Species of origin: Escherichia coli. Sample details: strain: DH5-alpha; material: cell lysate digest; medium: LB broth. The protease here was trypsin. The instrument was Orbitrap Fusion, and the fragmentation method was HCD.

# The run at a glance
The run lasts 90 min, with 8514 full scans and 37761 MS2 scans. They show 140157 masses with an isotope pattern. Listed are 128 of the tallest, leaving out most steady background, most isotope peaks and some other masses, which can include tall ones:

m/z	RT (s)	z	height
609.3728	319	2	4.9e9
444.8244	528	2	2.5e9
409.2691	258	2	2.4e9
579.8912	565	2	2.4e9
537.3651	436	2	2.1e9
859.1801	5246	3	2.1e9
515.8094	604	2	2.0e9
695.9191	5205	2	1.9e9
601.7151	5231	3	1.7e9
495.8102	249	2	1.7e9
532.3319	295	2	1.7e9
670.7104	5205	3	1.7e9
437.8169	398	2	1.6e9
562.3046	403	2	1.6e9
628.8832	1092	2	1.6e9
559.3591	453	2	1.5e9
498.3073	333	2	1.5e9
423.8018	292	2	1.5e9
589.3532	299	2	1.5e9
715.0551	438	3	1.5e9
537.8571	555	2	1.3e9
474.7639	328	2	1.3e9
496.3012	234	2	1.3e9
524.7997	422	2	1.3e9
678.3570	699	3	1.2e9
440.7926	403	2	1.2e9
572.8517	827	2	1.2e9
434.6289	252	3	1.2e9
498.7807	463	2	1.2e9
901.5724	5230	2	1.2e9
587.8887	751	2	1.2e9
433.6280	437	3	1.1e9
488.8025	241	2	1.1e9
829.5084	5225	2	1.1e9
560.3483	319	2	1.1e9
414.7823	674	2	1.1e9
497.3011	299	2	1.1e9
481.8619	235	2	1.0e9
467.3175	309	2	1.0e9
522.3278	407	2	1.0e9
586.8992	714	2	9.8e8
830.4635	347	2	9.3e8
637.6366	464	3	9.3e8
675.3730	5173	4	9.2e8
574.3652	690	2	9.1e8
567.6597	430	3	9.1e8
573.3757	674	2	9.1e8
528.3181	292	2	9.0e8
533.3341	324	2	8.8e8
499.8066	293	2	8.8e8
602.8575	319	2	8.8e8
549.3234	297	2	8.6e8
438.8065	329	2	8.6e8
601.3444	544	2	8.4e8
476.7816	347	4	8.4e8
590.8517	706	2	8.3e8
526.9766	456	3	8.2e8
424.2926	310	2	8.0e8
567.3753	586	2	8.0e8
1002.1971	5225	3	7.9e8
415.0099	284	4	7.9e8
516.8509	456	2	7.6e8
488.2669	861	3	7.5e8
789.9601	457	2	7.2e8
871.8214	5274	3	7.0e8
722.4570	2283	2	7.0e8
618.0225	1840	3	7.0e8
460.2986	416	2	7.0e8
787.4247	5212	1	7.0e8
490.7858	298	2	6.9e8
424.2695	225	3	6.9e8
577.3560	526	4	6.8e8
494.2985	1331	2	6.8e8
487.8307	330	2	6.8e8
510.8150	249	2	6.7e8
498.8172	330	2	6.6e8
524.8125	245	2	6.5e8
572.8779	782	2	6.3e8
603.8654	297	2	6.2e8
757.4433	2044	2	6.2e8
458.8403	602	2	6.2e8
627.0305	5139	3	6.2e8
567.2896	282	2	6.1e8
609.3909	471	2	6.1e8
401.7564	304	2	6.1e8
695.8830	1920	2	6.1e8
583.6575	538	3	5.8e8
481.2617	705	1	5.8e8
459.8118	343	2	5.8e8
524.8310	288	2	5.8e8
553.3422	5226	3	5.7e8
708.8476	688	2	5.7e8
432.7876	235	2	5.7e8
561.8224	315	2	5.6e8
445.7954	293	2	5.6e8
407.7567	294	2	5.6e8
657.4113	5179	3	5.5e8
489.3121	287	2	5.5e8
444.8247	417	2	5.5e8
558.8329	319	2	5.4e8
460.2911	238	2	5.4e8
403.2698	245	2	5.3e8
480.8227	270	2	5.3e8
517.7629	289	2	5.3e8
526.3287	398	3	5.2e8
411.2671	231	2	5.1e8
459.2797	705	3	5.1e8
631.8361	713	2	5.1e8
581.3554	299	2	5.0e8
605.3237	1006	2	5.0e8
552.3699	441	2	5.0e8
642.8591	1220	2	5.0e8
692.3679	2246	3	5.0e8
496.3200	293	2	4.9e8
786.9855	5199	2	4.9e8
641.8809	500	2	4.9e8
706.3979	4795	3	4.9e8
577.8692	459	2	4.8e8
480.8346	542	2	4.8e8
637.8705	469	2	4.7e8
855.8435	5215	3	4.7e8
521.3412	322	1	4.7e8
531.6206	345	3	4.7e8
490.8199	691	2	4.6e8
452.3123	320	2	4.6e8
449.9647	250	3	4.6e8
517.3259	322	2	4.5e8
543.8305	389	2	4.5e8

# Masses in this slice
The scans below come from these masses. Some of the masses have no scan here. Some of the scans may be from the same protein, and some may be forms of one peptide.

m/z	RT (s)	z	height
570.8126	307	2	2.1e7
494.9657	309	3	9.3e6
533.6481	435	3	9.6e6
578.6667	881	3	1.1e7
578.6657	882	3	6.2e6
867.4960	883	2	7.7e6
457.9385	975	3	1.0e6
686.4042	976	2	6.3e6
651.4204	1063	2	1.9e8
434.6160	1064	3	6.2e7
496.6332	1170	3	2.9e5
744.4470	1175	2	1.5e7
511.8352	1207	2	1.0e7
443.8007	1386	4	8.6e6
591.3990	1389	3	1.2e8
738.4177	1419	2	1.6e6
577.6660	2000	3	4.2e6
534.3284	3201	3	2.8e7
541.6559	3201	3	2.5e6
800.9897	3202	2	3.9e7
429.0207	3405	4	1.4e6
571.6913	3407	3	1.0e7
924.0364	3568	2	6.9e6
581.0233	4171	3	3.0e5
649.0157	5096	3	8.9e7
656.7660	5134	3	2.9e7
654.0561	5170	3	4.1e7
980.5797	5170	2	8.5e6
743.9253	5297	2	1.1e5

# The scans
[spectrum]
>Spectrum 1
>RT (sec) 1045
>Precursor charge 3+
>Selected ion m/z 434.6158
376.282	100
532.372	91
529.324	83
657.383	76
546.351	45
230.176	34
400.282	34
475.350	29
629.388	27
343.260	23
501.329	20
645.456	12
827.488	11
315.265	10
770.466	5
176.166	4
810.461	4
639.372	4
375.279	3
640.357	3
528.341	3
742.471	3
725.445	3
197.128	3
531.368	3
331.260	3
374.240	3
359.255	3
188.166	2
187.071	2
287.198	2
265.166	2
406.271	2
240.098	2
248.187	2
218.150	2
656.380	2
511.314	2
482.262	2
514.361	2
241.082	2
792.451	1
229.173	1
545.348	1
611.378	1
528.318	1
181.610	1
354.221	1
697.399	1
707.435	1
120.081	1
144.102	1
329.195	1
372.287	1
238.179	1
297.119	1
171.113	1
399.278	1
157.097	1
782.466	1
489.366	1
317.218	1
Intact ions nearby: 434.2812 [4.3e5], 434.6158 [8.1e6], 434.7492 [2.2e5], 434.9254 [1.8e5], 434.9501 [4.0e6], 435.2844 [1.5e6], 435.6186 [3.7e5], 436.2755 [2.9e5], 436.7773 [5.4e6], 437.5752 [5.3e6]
Peptide call: (tmt)-IGEQLGVK(tmt) (99%)
From: Acyl carrier protein (acpP, P0A6B0)
Identified fragments: 238.179 -> y2^2; 315.265 -> a1; 343.260 -> b1; 359.255 -> y1-17; 372.287 -> a2; 376.282 -> y1; 400.282 -> b2; 475.350 -> y2; 501.329 -> a3; 511.314 -> b3-18; 514.361 -> y3-18; 529.324 -> b3; 532.372 -> y3; 629.388 -> a4; 639.372 -> b4-18; 640.357 -> b4-17; 645.456 -> y4; 657.383 -> b4; 742.471 -> a5; 770.466 -> b5; 810.461 -> b6-17; 827.488 -> b6

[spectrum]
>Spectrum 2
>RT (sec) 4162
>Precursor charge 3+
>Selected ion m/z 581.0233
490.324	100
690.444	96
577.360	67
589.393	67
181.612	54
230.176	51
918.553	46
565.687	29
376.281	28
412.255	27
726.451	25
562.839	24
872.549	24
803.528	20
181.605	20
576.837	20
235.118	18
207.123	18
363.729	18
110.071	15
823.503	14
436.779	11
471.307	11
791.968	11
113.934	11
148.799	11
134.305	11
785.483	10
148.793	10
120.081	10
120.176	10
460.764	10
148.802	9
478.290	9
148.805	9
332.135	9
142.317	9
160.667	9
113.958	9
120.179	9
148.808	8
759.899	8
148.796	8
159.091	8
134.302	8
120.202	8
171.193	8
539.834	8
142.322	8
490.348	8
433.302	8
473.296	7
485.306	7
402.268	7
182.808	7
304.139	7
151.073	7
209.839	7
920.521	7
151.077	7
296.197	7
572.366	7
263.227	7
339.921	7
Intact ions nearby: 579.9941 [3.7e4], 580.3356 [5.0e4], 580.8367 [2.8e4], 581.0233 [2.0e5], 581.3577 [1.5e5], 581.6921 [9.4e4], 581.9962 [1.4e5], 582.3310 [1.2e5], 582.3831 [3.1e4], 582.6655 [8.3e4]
Peptide call: (tmt)-FTVLIS(fo)PHVNK(tmt) (90%)
From: Small ribosomal subunit protein uS10 (rpsJ, P0A7R7)
Identified fragments: 110.071 -> H immonium; 120.081 -> F immonium; 207.123 -> int(PH-28); 235.118 -> int(PH); 363.729 -> y4^2; 376.281 -> y1; 412.255 -> y5^2; 460.764 -> y6-18^2; 473.296 -> y2-17; 478.290 -> b2; 490.324 -> y2; 572.366 -> y3-17; 576.837 -> b8^2; 577.360 -> b3; 589.393 -> y3; 690.444 -> b4; 726.451 -> y4; 803.528 -> b5; 823.503 -> y5; 918.553 -> b6; 920.521 -> y6-18

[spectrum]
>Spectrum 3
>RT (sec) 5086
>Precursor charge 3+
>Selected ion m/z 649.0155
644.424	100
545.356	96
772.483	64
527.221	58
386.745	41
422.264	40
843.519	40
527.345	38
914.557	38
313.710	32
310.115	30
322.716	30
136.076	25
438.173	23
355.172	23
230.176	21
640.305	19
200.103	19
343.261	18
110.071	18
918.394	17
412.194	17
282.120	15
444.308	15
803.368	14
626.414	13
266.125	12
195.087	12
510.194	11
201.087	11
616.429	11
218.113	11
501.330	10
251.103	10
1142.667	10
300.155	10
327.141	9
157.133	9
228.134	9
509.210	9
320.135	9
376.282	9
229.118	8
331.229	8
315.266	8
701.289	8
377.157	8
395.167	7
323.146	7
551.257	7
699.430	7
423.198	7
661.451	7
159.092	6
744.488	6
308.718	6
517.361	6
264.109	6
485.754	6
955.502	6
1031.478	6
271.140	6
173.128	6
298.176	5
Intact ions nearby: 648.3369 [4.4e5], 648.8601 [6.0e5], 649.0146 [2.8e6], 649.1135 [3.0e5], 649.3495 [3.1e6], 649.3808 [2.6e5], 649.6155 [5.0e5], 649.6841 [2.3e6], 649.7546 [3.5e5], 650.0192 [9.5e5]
Peptide call: (tmt)-ITTVQAAIDYIN(deam)GHQA (99%)
From: Acyl carrier protein (acpP, P0A6B0)
Identified fragments: 110.071 -> H immonium; 136.076 -> Y immonium; 195.087 -> int(GH); 200.103 -> y2-18; 201.087 -> y2-17; 218.113 -> y2; 228.134 -> int(VQ); 229.118 -> int(ID); 264.109 -> y5^2; 266.125 -> int(HQ); 271.140 -> int(QAA); 300.155 -> int(AID); 310.115 -> int(N(deam)GH); 323.146 -> int(GHQ); 343.261 -> b1; 355.172 -> y3; 395.167 -> y4-17; 412.194 -> y4; 423.198 -> int(IN(deam)GH); 438.173 -> int(N(deam)GHQ); 444.308 -> b2; 510.194 -> y5-17; 517.361 -> a3; 527.221 -> y5; 527.345 -> b3-18; 545.356 -> b3; 626.414 -> b4-18; 640.305 -> y6; 644.424 -> b4; 772.483 -> b5; 803.368 -> y7; 843.519 -> b6; 914.557 -> b7; 918.394 -> y8; 1031.478 -> y9; 1142.667 -> b9

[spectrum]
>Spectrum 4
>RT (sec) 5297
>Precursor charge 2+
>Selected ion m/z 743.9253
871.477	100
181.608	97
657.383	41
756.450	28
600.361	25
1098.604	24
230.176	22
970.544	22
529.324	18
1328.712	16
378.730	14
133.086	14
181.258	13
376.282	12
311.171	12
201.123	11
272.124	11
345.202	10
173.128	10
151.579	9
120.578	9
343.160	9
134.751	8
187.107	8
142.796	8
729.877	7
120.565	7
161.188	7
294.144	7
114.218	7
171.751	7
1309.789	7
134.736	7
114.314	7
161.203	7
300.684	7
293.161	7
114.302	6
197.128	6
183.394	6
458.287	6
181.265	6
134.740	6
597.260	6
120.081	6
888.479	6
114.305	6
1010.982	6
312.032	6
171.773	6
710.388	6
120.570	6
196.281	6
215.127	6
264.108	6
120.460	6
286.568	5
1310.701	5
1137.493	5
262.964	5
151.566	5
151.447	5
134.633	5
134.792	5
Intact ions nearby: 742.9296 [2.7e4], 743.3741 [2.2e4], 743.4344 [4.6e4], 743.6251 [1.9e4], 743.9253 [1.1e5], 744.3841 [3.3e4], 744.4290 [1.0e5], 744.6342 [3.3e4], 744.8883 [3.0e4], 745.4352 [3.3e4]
Peptide call: (tmt)-DLAAGVDVQISLG (99%)
From: Small ribosomal subunit protein uS10 (rpsJ, P0A7R7)
Identified fragments: 345.202 -> b1; 458.287 -> b2; 529.324 -> b3; 600.361 -> b4; 657.383 -> b5; 756.450 -> b6; 871.477 -> b7; 970.544 -> b8; 1098.604 -> b9

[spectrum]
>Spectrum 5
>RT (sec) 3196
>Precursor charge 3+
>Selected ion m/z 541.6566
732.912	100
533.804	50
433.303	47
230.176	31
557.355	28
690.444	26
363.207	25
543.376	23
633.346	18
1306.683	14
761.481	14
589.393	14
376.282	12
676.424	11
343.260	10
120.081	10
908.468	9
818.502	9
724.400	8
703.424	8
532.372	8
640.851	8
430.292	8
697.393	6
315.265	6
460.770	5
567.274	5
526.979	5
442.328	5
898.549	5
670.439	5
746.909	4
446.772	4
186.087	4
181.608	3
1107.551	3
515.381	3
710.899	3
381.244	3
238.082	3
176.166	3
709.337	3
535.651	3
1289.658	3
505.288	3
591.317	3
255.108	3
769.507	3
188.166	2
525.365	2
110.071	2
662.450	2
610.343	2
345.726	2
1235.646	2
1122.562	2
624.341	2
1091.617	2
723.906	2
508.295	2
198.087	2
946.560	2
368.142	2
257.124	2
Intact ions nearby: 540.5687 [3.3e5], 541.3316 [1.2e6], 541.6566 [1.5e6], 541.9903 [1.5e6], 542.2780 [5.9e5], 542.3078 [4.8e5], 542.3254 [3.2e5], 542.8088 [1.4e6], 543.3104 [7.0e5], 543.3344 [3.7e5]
Peptide call: (tmt)-LVDIVEPTEK(tmt) with a sodium ion in place of a proton (+21.982 Da) (unlocalised) (90%)
From: Small ribosomal subunit protein uS10 (rpsJ, P0A7R7)
Identified fragments: 315.265 -> a1; 343.260 -> b1; 376.282 -> y1; 442.328 -> b2; 533.804 -> y7^2; 535.651 -> precursor-18^3; 557.355 -> b3; 591.317 -> y8^2; 640.851 -> y9^2; 670.439 -> b4; 703.424 -> y4; 769.507 -> b5

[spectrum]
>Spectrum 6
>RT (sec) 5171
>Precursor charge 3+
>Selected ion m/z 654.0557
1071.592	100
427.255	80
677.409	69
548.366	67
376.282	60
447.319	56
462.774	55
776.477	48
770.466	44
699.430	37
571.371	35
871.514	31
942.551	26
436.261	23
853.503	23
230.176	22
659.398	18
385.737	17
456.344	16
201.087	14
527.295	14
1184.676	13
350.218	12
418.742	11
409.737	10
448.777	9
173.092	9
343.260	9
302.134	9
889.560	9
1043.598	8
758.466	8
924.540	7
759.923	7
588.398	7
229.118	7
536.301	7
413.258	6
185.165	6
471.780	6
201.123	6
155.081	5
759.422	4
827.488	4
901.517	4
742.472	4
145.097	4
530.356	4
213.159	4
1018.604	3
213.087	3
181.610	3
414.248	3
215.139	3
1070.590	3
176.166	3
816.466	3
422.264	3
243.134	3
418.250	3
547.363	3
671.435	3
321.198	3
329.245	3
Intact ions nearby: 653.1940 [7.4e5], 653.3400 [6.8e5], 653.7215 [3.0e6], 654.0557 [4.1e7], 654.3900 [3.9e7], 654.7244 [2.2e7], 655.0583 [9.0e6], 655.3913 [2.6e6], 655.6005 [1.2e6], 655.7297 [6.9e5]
Peptide call: (tmt)-LIDQATAEIVETAK(tmt) (99%)
From: Small ribosomal subunit protein uS10 (rpsJ, P0A7R7)
Identified fragments: 145.097 -> int(AT-28); 155.081 -> int(AT-18); 173.092 -> int(AT); 185.165 -> int(IV-28); 201.087 -> int(AE); 201.123 -> int(ID-28); 213.159 -> int(IV); 215.139 -> int(EI-28); 229.118 -> int(ID); 243.134 -> int(EI); 302.134 -> int(TAE); 343.260 -> b1; 376.282 -> y1; 447.319 -> y2; 456.344 -> b2; 530.356 -> y3-18; 548.366 -> y3; 571.371 -> b3; 659.398 -> y4-18; 671.435 -> a4; 677.409 -> y4; 699.430 -> b4; 742.472 -> a5; 758.466 -> y5-18; 770.466 -> b5; 776.477 -> y5; 853.503 -> b6-18; 871.514 -> b6; 889.560 -> y6; 924.540 -> b7-18; 942.551 -> b7; 1018.604 -> y7; 1043.598 -> a8; 1071.592 -> b8; 1184.676 -> b9

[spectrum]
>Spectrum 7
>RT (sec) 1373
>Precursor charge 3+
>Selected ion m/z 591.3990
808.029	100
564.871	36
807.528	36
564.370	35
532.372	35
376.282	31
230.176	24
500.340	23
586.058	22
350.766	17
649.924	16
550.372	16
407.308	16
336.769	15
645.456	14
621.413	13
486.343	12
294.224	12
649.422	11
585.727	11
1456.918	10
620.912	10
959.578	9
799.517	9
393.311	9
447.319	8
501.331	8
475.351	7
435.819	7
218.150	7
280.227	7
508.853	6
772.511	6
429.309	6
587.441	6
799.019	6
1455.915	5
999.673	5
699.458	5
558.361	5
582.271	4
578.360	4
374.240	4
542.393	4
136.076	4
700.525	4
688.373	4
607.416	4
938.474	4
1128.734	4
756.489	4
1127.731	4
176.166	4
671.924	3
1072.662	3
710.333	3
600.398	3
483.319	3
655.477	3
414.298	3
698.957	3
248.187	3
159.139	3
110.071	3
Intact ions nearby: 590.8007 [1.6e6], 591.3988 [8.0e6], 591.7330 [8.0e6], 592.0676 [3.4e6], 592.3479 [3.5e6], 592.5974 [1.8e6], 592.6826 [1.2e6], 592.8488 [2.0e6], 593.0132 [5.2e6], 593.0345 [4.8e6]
Relative to scan 1, this peptide measures about 470.35 Da heavier. The peaks in common include scan 1's y1, y2, y3 and y4. Shifted by that mass: that scan's b3 to 999.673 (b5 here), b4 to 1127.731 (b6 here).
Peptide call: (tmt)-K(tmt)IIGEQLGVK(tmt) (99%)
From: Acyl carrier protein (acpP, P0A6B0)
Identified fragments: 294.224 -> b1^2; 350.766 -> b2^2; 376.282 -> y1; 407.308 -> b3^2; 435.819 -> b4^2; 475.351 -> y2; 500.340 -> b5^2; 532.372 -> y3; 564.370 -> b6^2; 564.871 -> b6^2 M+1; 585.727 -> precursor-17^3; 586.058 -> precursor-17^3 M+1; 587.441 -> b1; 620.912 -> b7^2; 621.413 -> b7^2 M+1; 645.456 -> y4; 649.422 -> b8^2; 649.924 -> b8^2 M+1; 698.957 -> b9^2; 700.525 -> b2; 756.489 -> y5-17; 959.578 -> y7; 999.673 -> b5; 1072.662 -> y8; 1127.731 -> b6; 1128.734 -> b6 M+1

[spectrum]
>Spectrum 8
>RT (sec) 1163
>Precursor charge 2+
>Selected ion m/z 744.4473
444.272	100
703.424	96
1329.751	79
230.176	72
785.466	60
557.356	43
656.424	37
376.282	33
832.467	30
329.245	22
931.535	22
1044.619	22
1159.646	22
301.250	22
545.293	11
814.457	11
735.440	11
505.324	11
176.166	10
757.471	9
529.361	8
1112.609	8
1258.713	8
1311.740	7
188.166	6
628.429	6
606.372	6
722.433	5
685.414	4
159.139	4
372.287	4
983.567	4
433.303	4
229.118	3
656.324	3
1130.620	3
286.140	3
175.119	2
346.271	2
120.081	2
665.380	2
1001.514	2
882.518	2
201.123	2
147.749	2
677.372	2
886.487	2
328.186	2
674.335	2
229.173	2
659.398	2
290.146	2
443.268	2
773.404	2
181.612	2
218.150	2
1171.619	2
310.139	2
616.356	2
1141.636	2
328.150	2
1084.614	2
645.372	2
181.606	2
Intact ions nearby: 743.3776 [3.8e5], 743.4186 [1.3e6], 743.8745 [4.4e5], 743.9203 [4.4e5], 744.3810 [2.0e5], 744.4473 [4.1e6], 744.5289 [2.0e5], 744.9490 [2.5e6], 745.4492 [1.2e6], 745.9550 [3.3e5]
Peptide call: (tmt)-VDIVEPTEK(tmt) (99%)
From: Small ribosomal subunit protein uS10 (rpsJ, P0A7R7)
Identified fragments: 201.123 -> int(DI-28); 229.118 -> int(DI); 301.250 -> a1; 310.139 -> int(EPT-18); 328.150 -> int(EPT); 329.245 -> b1; 376.282 -> y1; 444.272 -> b2; 505.324 -> y2; 529.361 -> a3; 557.356 -> b3; 606.372 -> y3; 628.429 -> a4; 656.424 -> b4; 685.414 -> y4-18; 703.424 -> y4; 735.440 -> precursor-18^2; 757.471 -> a5; 785.466 -> b5; 814.457 -> y5-18; 832.467 -> y5; 882.518 -> b6; 931.535 -> y6; 983.567 -> b7; 1044.619 -> y7; 1084.614 -> a8; 1112.609 -> b8; 1141.636 -> y8-18; 1159.646 -> y8

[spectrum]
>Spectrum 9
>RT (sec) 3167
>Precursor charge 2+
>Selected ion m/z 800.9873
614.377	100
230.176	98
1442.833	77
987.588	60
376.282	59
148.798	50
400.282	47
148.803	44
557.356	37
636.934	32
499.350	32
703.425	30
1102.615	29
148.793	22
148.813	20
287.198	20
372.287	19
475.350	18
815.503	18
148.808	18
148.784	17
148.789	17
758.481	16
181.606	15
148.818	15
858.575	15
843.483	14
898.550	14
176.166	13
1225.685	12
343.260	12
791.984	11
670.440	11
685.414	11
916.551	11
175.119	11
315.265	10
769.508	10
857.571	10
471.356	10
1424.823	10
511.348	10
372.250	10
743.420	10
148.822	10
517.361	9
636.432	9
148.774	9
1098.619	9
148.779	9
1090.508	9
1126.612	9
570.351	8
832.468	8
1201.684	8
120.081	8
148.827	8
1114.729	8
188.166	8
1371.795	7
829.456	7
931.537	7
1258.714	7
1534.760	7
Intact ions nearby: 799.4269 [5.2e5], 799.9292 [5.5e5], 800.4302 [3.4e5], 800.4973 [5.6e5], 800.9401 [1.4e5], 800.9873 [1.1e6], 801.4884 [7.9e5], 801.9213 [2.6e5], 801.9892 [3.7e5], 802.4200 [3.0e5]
Against scan 5, this peptide measures about 21.99 Da lighter. Recurring here: scan 5's b1, b3, b4, b5, y1 and y4.
Peptide call: (tmt)-LVDIVEPTEK(tmt) (99%)
From: Small ribosomal subunit protein uS10 (rpsJ, P0A7R7)
Identified fragments: 315.265 -> a1; 343.260 -> b1; 376.282 -> y1; 557.356 -> b3; 670.440 -> b4; 685.414 -> y4-18; 703.425 -> y4; 769.508 -> b5; 791.984 -> precursor-18^2; 832.468 -> y5; 898.550 -> b6; 931.537 -> y6; 1225.685 -> b9; 1258.714 -> y9

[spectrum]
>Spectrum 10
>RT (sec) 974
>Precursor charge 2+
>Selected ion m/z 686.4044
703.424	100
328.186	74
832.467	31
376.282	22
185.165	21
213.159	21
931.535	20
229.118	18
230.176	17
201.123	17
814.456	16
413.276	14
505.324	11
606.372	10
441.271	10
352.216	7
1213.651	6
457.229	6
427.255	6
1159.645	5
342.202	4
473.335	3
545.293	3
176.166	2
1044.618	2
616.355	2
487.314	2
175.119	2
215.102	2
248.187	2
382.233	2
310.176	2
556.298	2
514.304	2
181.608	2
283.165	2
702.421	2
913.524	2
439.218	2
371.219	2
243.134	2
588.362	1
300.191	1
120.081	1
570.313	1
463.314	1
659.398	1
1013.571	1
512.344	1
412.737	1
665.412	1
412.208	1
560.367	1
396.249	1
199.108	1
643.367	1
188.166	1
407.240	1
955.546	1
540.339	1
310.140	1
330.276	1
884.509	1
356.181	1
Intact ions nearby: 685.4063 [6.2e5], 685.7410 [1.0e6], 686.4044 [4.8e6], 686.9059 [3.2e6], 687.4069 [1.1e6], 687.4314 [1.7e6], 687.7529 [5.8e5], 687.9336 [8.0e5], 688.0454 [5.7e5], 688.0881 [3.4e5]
Against scan 9, this peptide measures about 229.17 Da lighter. Recurring here: that scan's y1, y4, y5 and y6. Shifted by that mass: scan 9's b3 to 328.186, b4 to 441.271, b5 to 540.339.
Peptide call: LVDIVEPTEK(tmt) (99%)
From: Small ribosomal subunit protein uS10 (rpsJ, P0A7R7)
Identified fragments: 185.165 -> a2; 199.108 -> int(PT); 201.123 -> int(DI-28); 213.159 -> b2; 215.102 -> int(VD); 229.118 -> int(DI); 300.191 -> a3; 310.176 -> b3-18; 328.186 -> b3; 342.202 -> int(IVE); 376.282 -> y1; 413.276 -> a4; 427.255 -> int(VDIV); 441.271 -> b4; 457.229 -> int(DIVE); 487.314 -> y2-18; 505.324 -> y2; 512.344 -> a5; 514.304 -> y7-17^2; 540.339 -> b5; 588.362 -> y3-18; 606.372 -> y3; 703.424 -> y4; 814.456 -> y5-18; 832.467 -> y5; 913.524 -> y6-18; 931.535 -> y6; 1044.618 -> y7; 1159.645 -> y8

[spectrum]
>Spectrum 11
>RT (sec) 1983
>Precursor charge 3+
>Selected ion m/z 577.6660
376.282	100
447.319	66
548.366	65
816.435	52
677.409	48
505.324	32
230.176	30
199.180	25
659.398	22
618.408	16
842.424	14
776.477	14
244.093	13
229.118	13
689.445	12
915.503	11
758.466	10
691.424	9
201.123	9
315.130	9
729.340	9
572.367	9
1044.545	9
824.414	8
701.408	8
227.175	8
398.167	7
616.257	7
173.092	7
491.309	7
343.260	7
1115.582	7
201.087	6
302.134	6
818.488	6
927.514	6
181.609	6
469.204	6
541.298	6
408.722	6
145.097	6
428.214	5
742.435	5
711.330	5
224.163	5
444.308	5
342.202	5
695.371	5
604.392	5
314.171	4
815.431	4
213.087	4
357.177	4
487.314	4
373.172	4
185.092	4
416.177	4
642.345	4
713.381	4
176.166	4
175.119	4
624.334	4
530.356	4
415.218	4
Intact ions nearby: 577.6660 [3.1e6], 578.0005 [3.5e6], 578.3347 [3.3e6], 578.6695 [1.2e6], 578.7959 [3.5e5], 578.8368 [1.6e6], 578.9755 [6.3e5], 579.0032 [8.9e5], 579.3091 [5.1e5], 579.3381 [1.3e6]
Against scan 6, this peptide measures about 229.17 Da lighter. Recurring here: scan 6's y1, y2, y3, y4 and y5. Shifted by that mass: that scan's b2 to 227.175, b3 to 342.202, b5 to 541.298, b6 to 642.345, b7 to 713.381.
Peptide call: LIDQATAEIVETAK(tmt) (99%)
From: Small ribosomal subunit protein uS10 (rpsJ, P0A7R7)
Identified fragments: 145.097 -> int(AT-28); 173.092 -> int(AT); 199.180 -> a2; 201.087 -> int(AE); 201.123 -> int(ID-28); 224.163 -> y2^2; 227.175 -> b2; 229.118 -> int(ID); 244.093 -> int(DQ); 302.134 -> int(TAE); 314.171 -> int(AEI); 315.130 -> int(DQA); 342.202 -> b3; 357.177 -> int(IDQ); 373.172 -> int(ATAE); 376.282 -> y1; 415.218 -> int(TAEI); 416.177 -> int(DQAT); 428.214 -> int(IDQA); 447.319 -> y2; 530.356 -> y3-18; 541.298 -> b5; 548.366 -> y3; 624.334 -> b6-18; 642.345 -> b6; 659.398 -> y4-18; 677.409 -> y4; 695.371 -> b7-18; 713.381 -> b7; 758.466 -> y5-18; 776.477 -> y5; 824.414 -> b8-18; 842.424 -> b8

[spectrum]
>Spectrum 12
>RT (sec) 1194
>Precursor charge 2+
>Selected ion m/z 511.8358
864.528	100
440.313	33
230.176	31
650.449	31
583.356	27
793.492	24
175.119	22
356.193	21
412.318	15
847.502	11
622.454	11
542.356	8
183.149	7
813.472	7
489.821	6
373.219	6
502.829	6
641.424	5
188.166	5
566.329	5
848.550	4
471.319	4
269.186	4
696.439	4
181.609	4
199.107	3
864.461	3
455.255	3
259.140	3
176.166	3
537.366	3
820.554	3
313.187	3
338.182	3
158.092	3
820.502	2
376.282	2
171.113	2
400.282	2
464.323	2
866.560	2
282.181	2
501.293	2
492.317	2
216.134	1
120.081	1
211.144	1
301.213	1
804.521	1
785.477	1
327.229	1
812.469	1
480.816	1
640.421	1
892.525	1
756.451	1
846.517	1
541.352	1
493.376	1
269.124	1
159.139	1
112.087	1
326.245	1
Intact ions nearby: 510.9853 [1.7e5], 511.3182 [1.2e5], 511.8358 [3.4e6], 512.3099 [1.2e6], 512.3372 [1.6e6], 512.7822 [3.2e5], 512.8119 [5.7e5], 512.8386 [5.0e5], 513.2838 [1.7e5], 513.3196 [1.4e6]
Peptide call: (tmt)-PIPLPTR (90%)
From: Small ribosomal subunit protein uS10 (rpsJ, P0A7R7) (or a close relative)
Identified fragments: 112.087 -> R-17 immonium; 158.092 -> y1-17; 175.119 -> y1; 259.140 -> y2-17; 327.229 -> b1; 356.193 -> y3-17; 373.219 -> y3; 412.318 -> a2; 440.313 -> b2; 502.829 -> precursor-18^2; 537.366 -> b3; 566.329 -> y5-17; 583.356 -> y5; 622.454 -> a4; 650.449 -> b4; 696.439 -> y6; 820.554 -> a6; 848.550 -> b6

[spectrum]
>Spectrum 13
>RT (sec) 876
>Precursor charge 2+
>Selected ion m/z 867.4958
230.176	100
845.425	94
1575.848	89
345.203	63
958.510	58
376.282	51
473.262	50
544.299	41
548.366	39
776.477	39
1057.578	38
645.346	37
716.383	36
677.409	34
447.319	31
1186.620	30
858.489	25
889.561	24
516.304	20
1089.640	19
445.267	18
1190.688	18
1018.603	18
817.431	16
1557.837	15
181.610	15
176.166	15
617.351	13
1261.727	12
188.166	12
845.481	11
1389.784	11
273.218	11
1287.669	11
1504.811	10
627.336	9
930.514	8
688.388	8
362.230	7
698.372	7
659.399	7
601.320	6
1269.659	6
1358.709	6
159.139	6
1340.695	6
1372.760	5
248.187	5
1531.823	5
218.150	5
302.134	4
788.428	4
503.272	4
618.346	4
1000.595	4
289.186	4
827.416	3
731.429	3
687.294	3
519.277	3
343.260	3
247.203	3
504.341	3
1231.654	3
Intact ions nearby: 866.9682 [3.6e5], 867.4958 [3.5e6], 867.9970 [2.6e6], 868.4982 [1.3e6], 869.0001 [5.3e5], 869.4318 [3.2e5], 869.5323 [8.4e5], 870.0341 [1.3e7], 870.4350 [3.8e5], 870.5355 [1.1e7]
Relative to scan 11, the neutral mass is about 3.00 Da heavier. Shared peaks include that scan's y1, y2, y3, y4 and y5. Moved by the same mass: that scan's b3 to 345.203 (b1 here), b5 to 544.299 (b3 here), b6 to 645.346 (b4 here), b7 to 716.383 (b5 here), b8 to 845.425 (b6 here).
Peptide call: (tmt)-DQATAEIVETAK(tmt) (99%)
From: Small ribosomal subunit protein uS10 (rpsJ, P0A7R7)
Identified fragments: 302.134 -> int(TAE); 345.203 -> b1; 376.282 -> y1; 445.267 -> a2; 447.319 -> y2; 473.262 -> b2; 516.304 -> a3; 544.299 -> b3; 548.366 -> y3; 617.351 -> a4; 627.336 -> b4-18; 645.346 -> b4; 659.399 -> y4-18; 677.409 -> y4; 688.388 -> a5; 698.372 -> b5-18; 716.383 -> b5; 776.477 -> y5; 817.431 -> a6; 827.416 -> b6-18; 845.425 -> b6; 858.489 -> precursor-18^2; 889.561 -> y6; 930.514 -> a7; 958.510 -> b7; 1000.595 -> y7-18; 1018.603 -> y7; 1057.578 -> b8; 1089.640 -> y8; 1186.620 -> b9; 1190.688 -> y9; 1261.727 -> y10; 1269.659 -> b10-18; 1287.669 -> b10; 1340.695 -> b11-18; 1358.709 -> b11; 1372.760 -> y11-17; 1389.784 -> y11

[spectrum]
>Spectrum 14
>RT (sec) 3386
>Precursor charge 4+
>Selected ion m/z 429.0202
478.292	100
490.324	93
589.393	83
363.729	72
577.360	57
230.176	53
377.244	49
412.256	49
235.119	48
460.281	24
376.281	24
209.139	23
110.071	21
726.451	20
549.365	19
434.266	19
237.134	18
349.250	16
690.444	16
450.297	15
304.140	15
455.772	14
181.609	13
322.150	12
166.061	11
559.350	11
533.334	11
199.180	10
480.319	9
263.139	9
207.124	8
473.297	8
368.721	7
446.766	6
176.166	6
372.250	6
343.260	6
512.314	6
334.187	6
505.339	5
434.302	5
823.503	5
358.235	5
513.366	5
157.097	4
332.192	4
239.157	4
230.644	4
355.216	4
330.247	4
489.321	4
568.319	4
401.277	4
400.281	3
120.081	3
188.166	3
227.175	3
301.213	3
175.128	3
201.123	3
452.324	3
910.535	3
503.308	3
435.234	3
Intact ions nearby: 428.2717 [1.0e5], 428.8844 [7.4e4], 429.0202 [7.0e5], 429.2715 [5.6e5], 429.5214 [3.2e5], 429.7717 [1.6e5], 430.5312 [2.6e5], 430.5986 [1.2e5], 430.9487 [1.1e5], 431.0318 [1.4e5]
Relative to scan 2, this peptide measures about 28.00 Da lighter. Recurring here: that scan's b4, y1, y2, y3, y4, y4^2, y5 and y5^2.
Peptide call: (tmt)-FTVLISPHVNK(tmt) (99%)
From: Small ribosomal subunit protein uS10 (rpsJ, P0A7R7)
Identified fragments: 110.071 -> H immonium; 120.081 -> F immonium; 199.180 -> int(LI-28); 201.123 -> int(TV); 207.124 -> int(PH-28); 209.139 -> int(HV-28); 227.175 -> int(LI); 235.119 -> int(PH); 237.134 -> int(HV); 304.140 -> int(SPH-18); 322.150 -> int(SPH); 334.187 -> int(PHV); 349.250 -> a1; 355.216 -> y4-17^2; 363.729 -> y4^2; 376.281 -> y1; 377.244 -> b1; 412.256 -> y5^2; 446.766 -> y6-18^2; 450.297 -> a2; 455.772 -> y6^2; 460.281 -> b2-18; 473.297 -> y2-17; 478.292 -> b2; 490.324 -> y2; 503.308 -> y7-18^2; 512.314 -> y7^2; 549.365 -> a3; 559.350 -> b3-18; 577.360 -> b3; 589.393 -> y3; 690.444 -> b4; 726.451 -> y4; 823.503 -> y5; 910.535 -> y6

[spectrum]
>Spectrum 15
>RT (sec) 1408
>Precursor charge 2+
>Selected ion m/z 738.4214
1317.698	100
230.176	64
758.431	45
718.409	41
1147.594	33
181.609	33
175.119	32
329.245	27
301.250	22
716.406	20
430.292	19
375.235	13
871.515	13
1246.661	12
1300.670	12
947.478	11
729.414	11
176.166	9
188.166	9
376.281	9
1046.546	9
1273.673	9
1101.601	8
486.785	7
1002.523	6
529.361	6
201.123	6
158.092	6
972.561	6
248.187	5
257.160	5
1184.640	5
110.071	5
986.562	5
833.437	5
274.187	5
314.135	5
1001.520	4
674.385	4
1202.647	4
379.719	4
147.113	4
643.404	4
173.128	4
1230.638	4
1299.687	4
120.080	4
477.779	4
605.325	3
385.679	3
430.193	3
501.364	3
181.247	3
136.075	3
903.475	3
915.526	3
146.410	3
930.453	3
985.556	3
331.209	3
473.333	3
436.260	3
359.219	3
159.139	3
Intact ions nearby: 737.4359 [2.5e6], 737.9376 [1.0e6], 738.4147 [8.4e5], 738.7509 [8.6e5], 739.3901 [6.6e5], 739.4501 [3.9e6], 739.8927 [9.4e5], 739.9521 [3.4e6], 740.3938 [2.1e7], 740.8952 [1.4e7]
Peptide call: (tmt)-VTVNDITETVR (99%)
From: 2',3'-cyclic-nucleotide 2'-phosphodiesterase/3'-nucleotidase (cpdB, P08331)
Identified fragments: 158.092 -> y1-17; 173.128 -> int(TV-28); 175.119 -> y1; 201.123 -> int(TV); 257.160 -> y2-17; 274.187 -> y2; 375.235 -> y3; 430.193 -> int(TVND); 430.292 -> b2; 501.364 -> a3; 529.361 -> b3; 605.325 -> y5; 643.404 -> b4; 718.409 -> y6; 729.414 -> precursor-18^2; 758.431 -> b5; 833.437 -> y7; 871.515 -> b6; 930.453 -> y8-17; 947.478 -> y8; 972.561 -> b7; 1046.546 -> y9; 1101.601 -> b8; 1147.594 -> y10; 1184.640 -> b9-18; 1202.647 -> b9

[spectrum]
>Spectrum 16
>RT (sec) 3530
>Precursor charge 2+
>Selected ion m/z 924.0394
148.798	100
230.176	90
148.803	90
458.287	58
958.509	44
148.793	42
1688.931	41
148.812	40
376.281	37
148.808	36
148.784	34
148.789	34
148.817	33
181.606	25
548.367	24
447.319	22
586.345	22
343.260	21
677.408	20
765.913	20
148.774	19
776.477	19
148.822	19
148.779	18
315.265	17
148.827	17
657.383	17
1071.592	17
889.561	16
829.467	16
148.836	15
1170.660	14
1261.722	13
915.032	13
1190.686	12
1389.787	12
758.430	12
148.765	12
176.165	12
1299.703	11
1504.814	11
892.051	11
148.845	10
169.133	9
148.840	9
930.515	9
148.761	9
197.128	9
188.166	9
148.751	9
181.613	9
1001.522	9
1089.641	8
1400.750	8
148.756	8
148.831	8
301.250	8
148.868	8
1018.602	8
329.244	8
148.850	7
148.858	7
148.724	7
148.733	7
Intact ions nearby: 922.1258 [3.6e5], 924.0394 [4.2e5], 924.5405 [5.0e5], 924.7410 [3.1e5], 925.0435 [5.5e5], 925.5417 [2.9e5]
Relative to scan 6, the neutral mass is about 113.08 Da lighter. The peaks in common include that scan's b1, y1, y2, y3, y4, y5, y6 and y7. Moved by the same mass: scan 6's b3 to 458.287 (b2 here), b4 to 586.345 (b3 here), b5 to 657.383 (b4 here), b6 to 758.430 (b5 here), b7 to 829.467 (b6 here).
Peptide call: (tmt)-IDQATAEIVETAK(tmt) (99%)
From: Small ribosomal subunit protein uS10 (rpsJ, P0A7R7)
Identified fragments: 315.265 -> a1; 343.260 -> b1; 376.281 -> y1; 447.319 -> y2; 458.287 -> b2; 548.367 -> y3; 586.345 -> b3; 657.383 -> b4; 677.408 -> y4; 758.430 -> b5; 776.477 -> y5; 829.467 -> b6; 889.561 -> y6; 915.032 -> precursor-18^2; 930.515 -> a7; 958.509 -> b7; 1018.602 -> y7; 1071.592 -> b8; 1089.641 -> y8; 1170.660 -> b9; 1190.686 -> y9; 1261.722 -> y10; 1299.703 -> b10; 1389.787 -> y11; 1400.750 -> b11; 1504.814 -> y12

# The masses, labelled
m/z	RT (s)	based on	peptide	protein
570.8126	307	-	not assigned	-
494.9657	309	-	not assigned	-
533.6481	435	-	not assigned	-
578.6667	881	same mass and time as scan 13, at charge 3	(tmt)-DQATAEIVETAK(tmt)	rpsJ
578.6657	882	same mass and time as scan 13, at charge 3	(tmt)-DQATAEIVETAK(tmt)	rpsJ
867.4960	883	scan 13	(tmt)-DQATAEIVETAK(tmt)	rpsJ
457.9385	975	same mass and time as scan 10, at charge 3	LVDIVEPTEK(tmt)	rpsJ
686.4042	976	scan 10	LVDIVEPTEK(tmt)	rpsJ
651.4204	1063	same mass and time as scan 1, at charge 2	(tmt)-IGEQLGVK(tmt)	acpP
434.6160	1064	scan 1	(tmt)-IGEQLGVK(tmt)	acpP
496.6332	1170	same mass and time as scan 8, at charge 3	(tmt)-VDIVEPTEK(tmt)	rpsJ
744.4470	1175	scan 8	(tmt)-VDIVEPTEK(tmt)	rpsJ
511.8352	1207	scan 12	(tmt)-PIPLPTR	rpsJ (or a close relative)
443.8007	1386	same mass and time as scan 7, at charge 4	(tmt)-K(tmt)IIGEQLGVK(tmt)	acpP
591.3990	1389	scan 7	(tmt)-K(tmt)IIGEQLGVK(tmt)	acpP
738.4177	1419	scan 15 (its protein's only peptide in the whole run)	(tmt)-VTVNDITETVR	cpdB (rests on one peptide)
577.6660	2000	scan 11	LIDQATAEIVETAK(tmt)	rpsJ
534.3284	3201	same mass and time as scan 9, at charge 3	(tmt)-LVDIVEPTEK(tmt)	rpsJ
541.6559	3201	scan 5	(tmt)-LVDIVEPTEK(tmt), carrying a sodium ion in place of a proton (+21.982 Da) at an undetermined site	rpsJ
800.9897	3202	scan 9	(tmt)-LVDIVEPTEK(tmt)	rpsJ
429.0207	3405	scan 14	(tmt)-FTVLISPHVNK(tmt)	rpsJ
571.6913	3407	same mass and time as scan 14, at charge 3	(tmt)-FTVLISPHVNK(tmt)	rpsJ
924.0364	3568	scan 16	(tmt)-IDQATAEIVETAK(tmt)	rpsJ
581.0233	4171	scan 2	(tmt)-FTVLIS(fo)PHVNK(tmt)	rpsJ
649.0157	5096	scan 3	(tmt)-ITTVQAAIDYIN(deam)GHQA	acpP
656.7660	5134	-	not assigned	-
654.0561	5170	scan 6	(tmt)-LIDQATAEIVETAK(tmt)	rpsJ
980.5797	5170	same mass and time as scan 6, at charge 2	(tmt)-LIDQATAEIVETAK(tmt)	rpsJ
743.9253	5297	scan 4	(tmt)-DLAAGVDVQISLG	rpsJ

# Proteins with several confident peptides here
- Scans 1, 3 and 7: 3 peptides of Acyl carrier protein (acpP, P0A6B0). These scans cover residues 10-19 and 63-78 of its 78 residues.
- Scans 2, 4, 5, 6, 8, 9, 10, 11, 12, 13, 14 and 16: 8 peptides of Small ribosomal subunit protein uS10 (rpsJ, P0A7R7). These scans cover residues 17-30, 39-45, 49-59, 73-82 and 91-103 of its 103 residues. 1 of the peptides could also come from a close relative.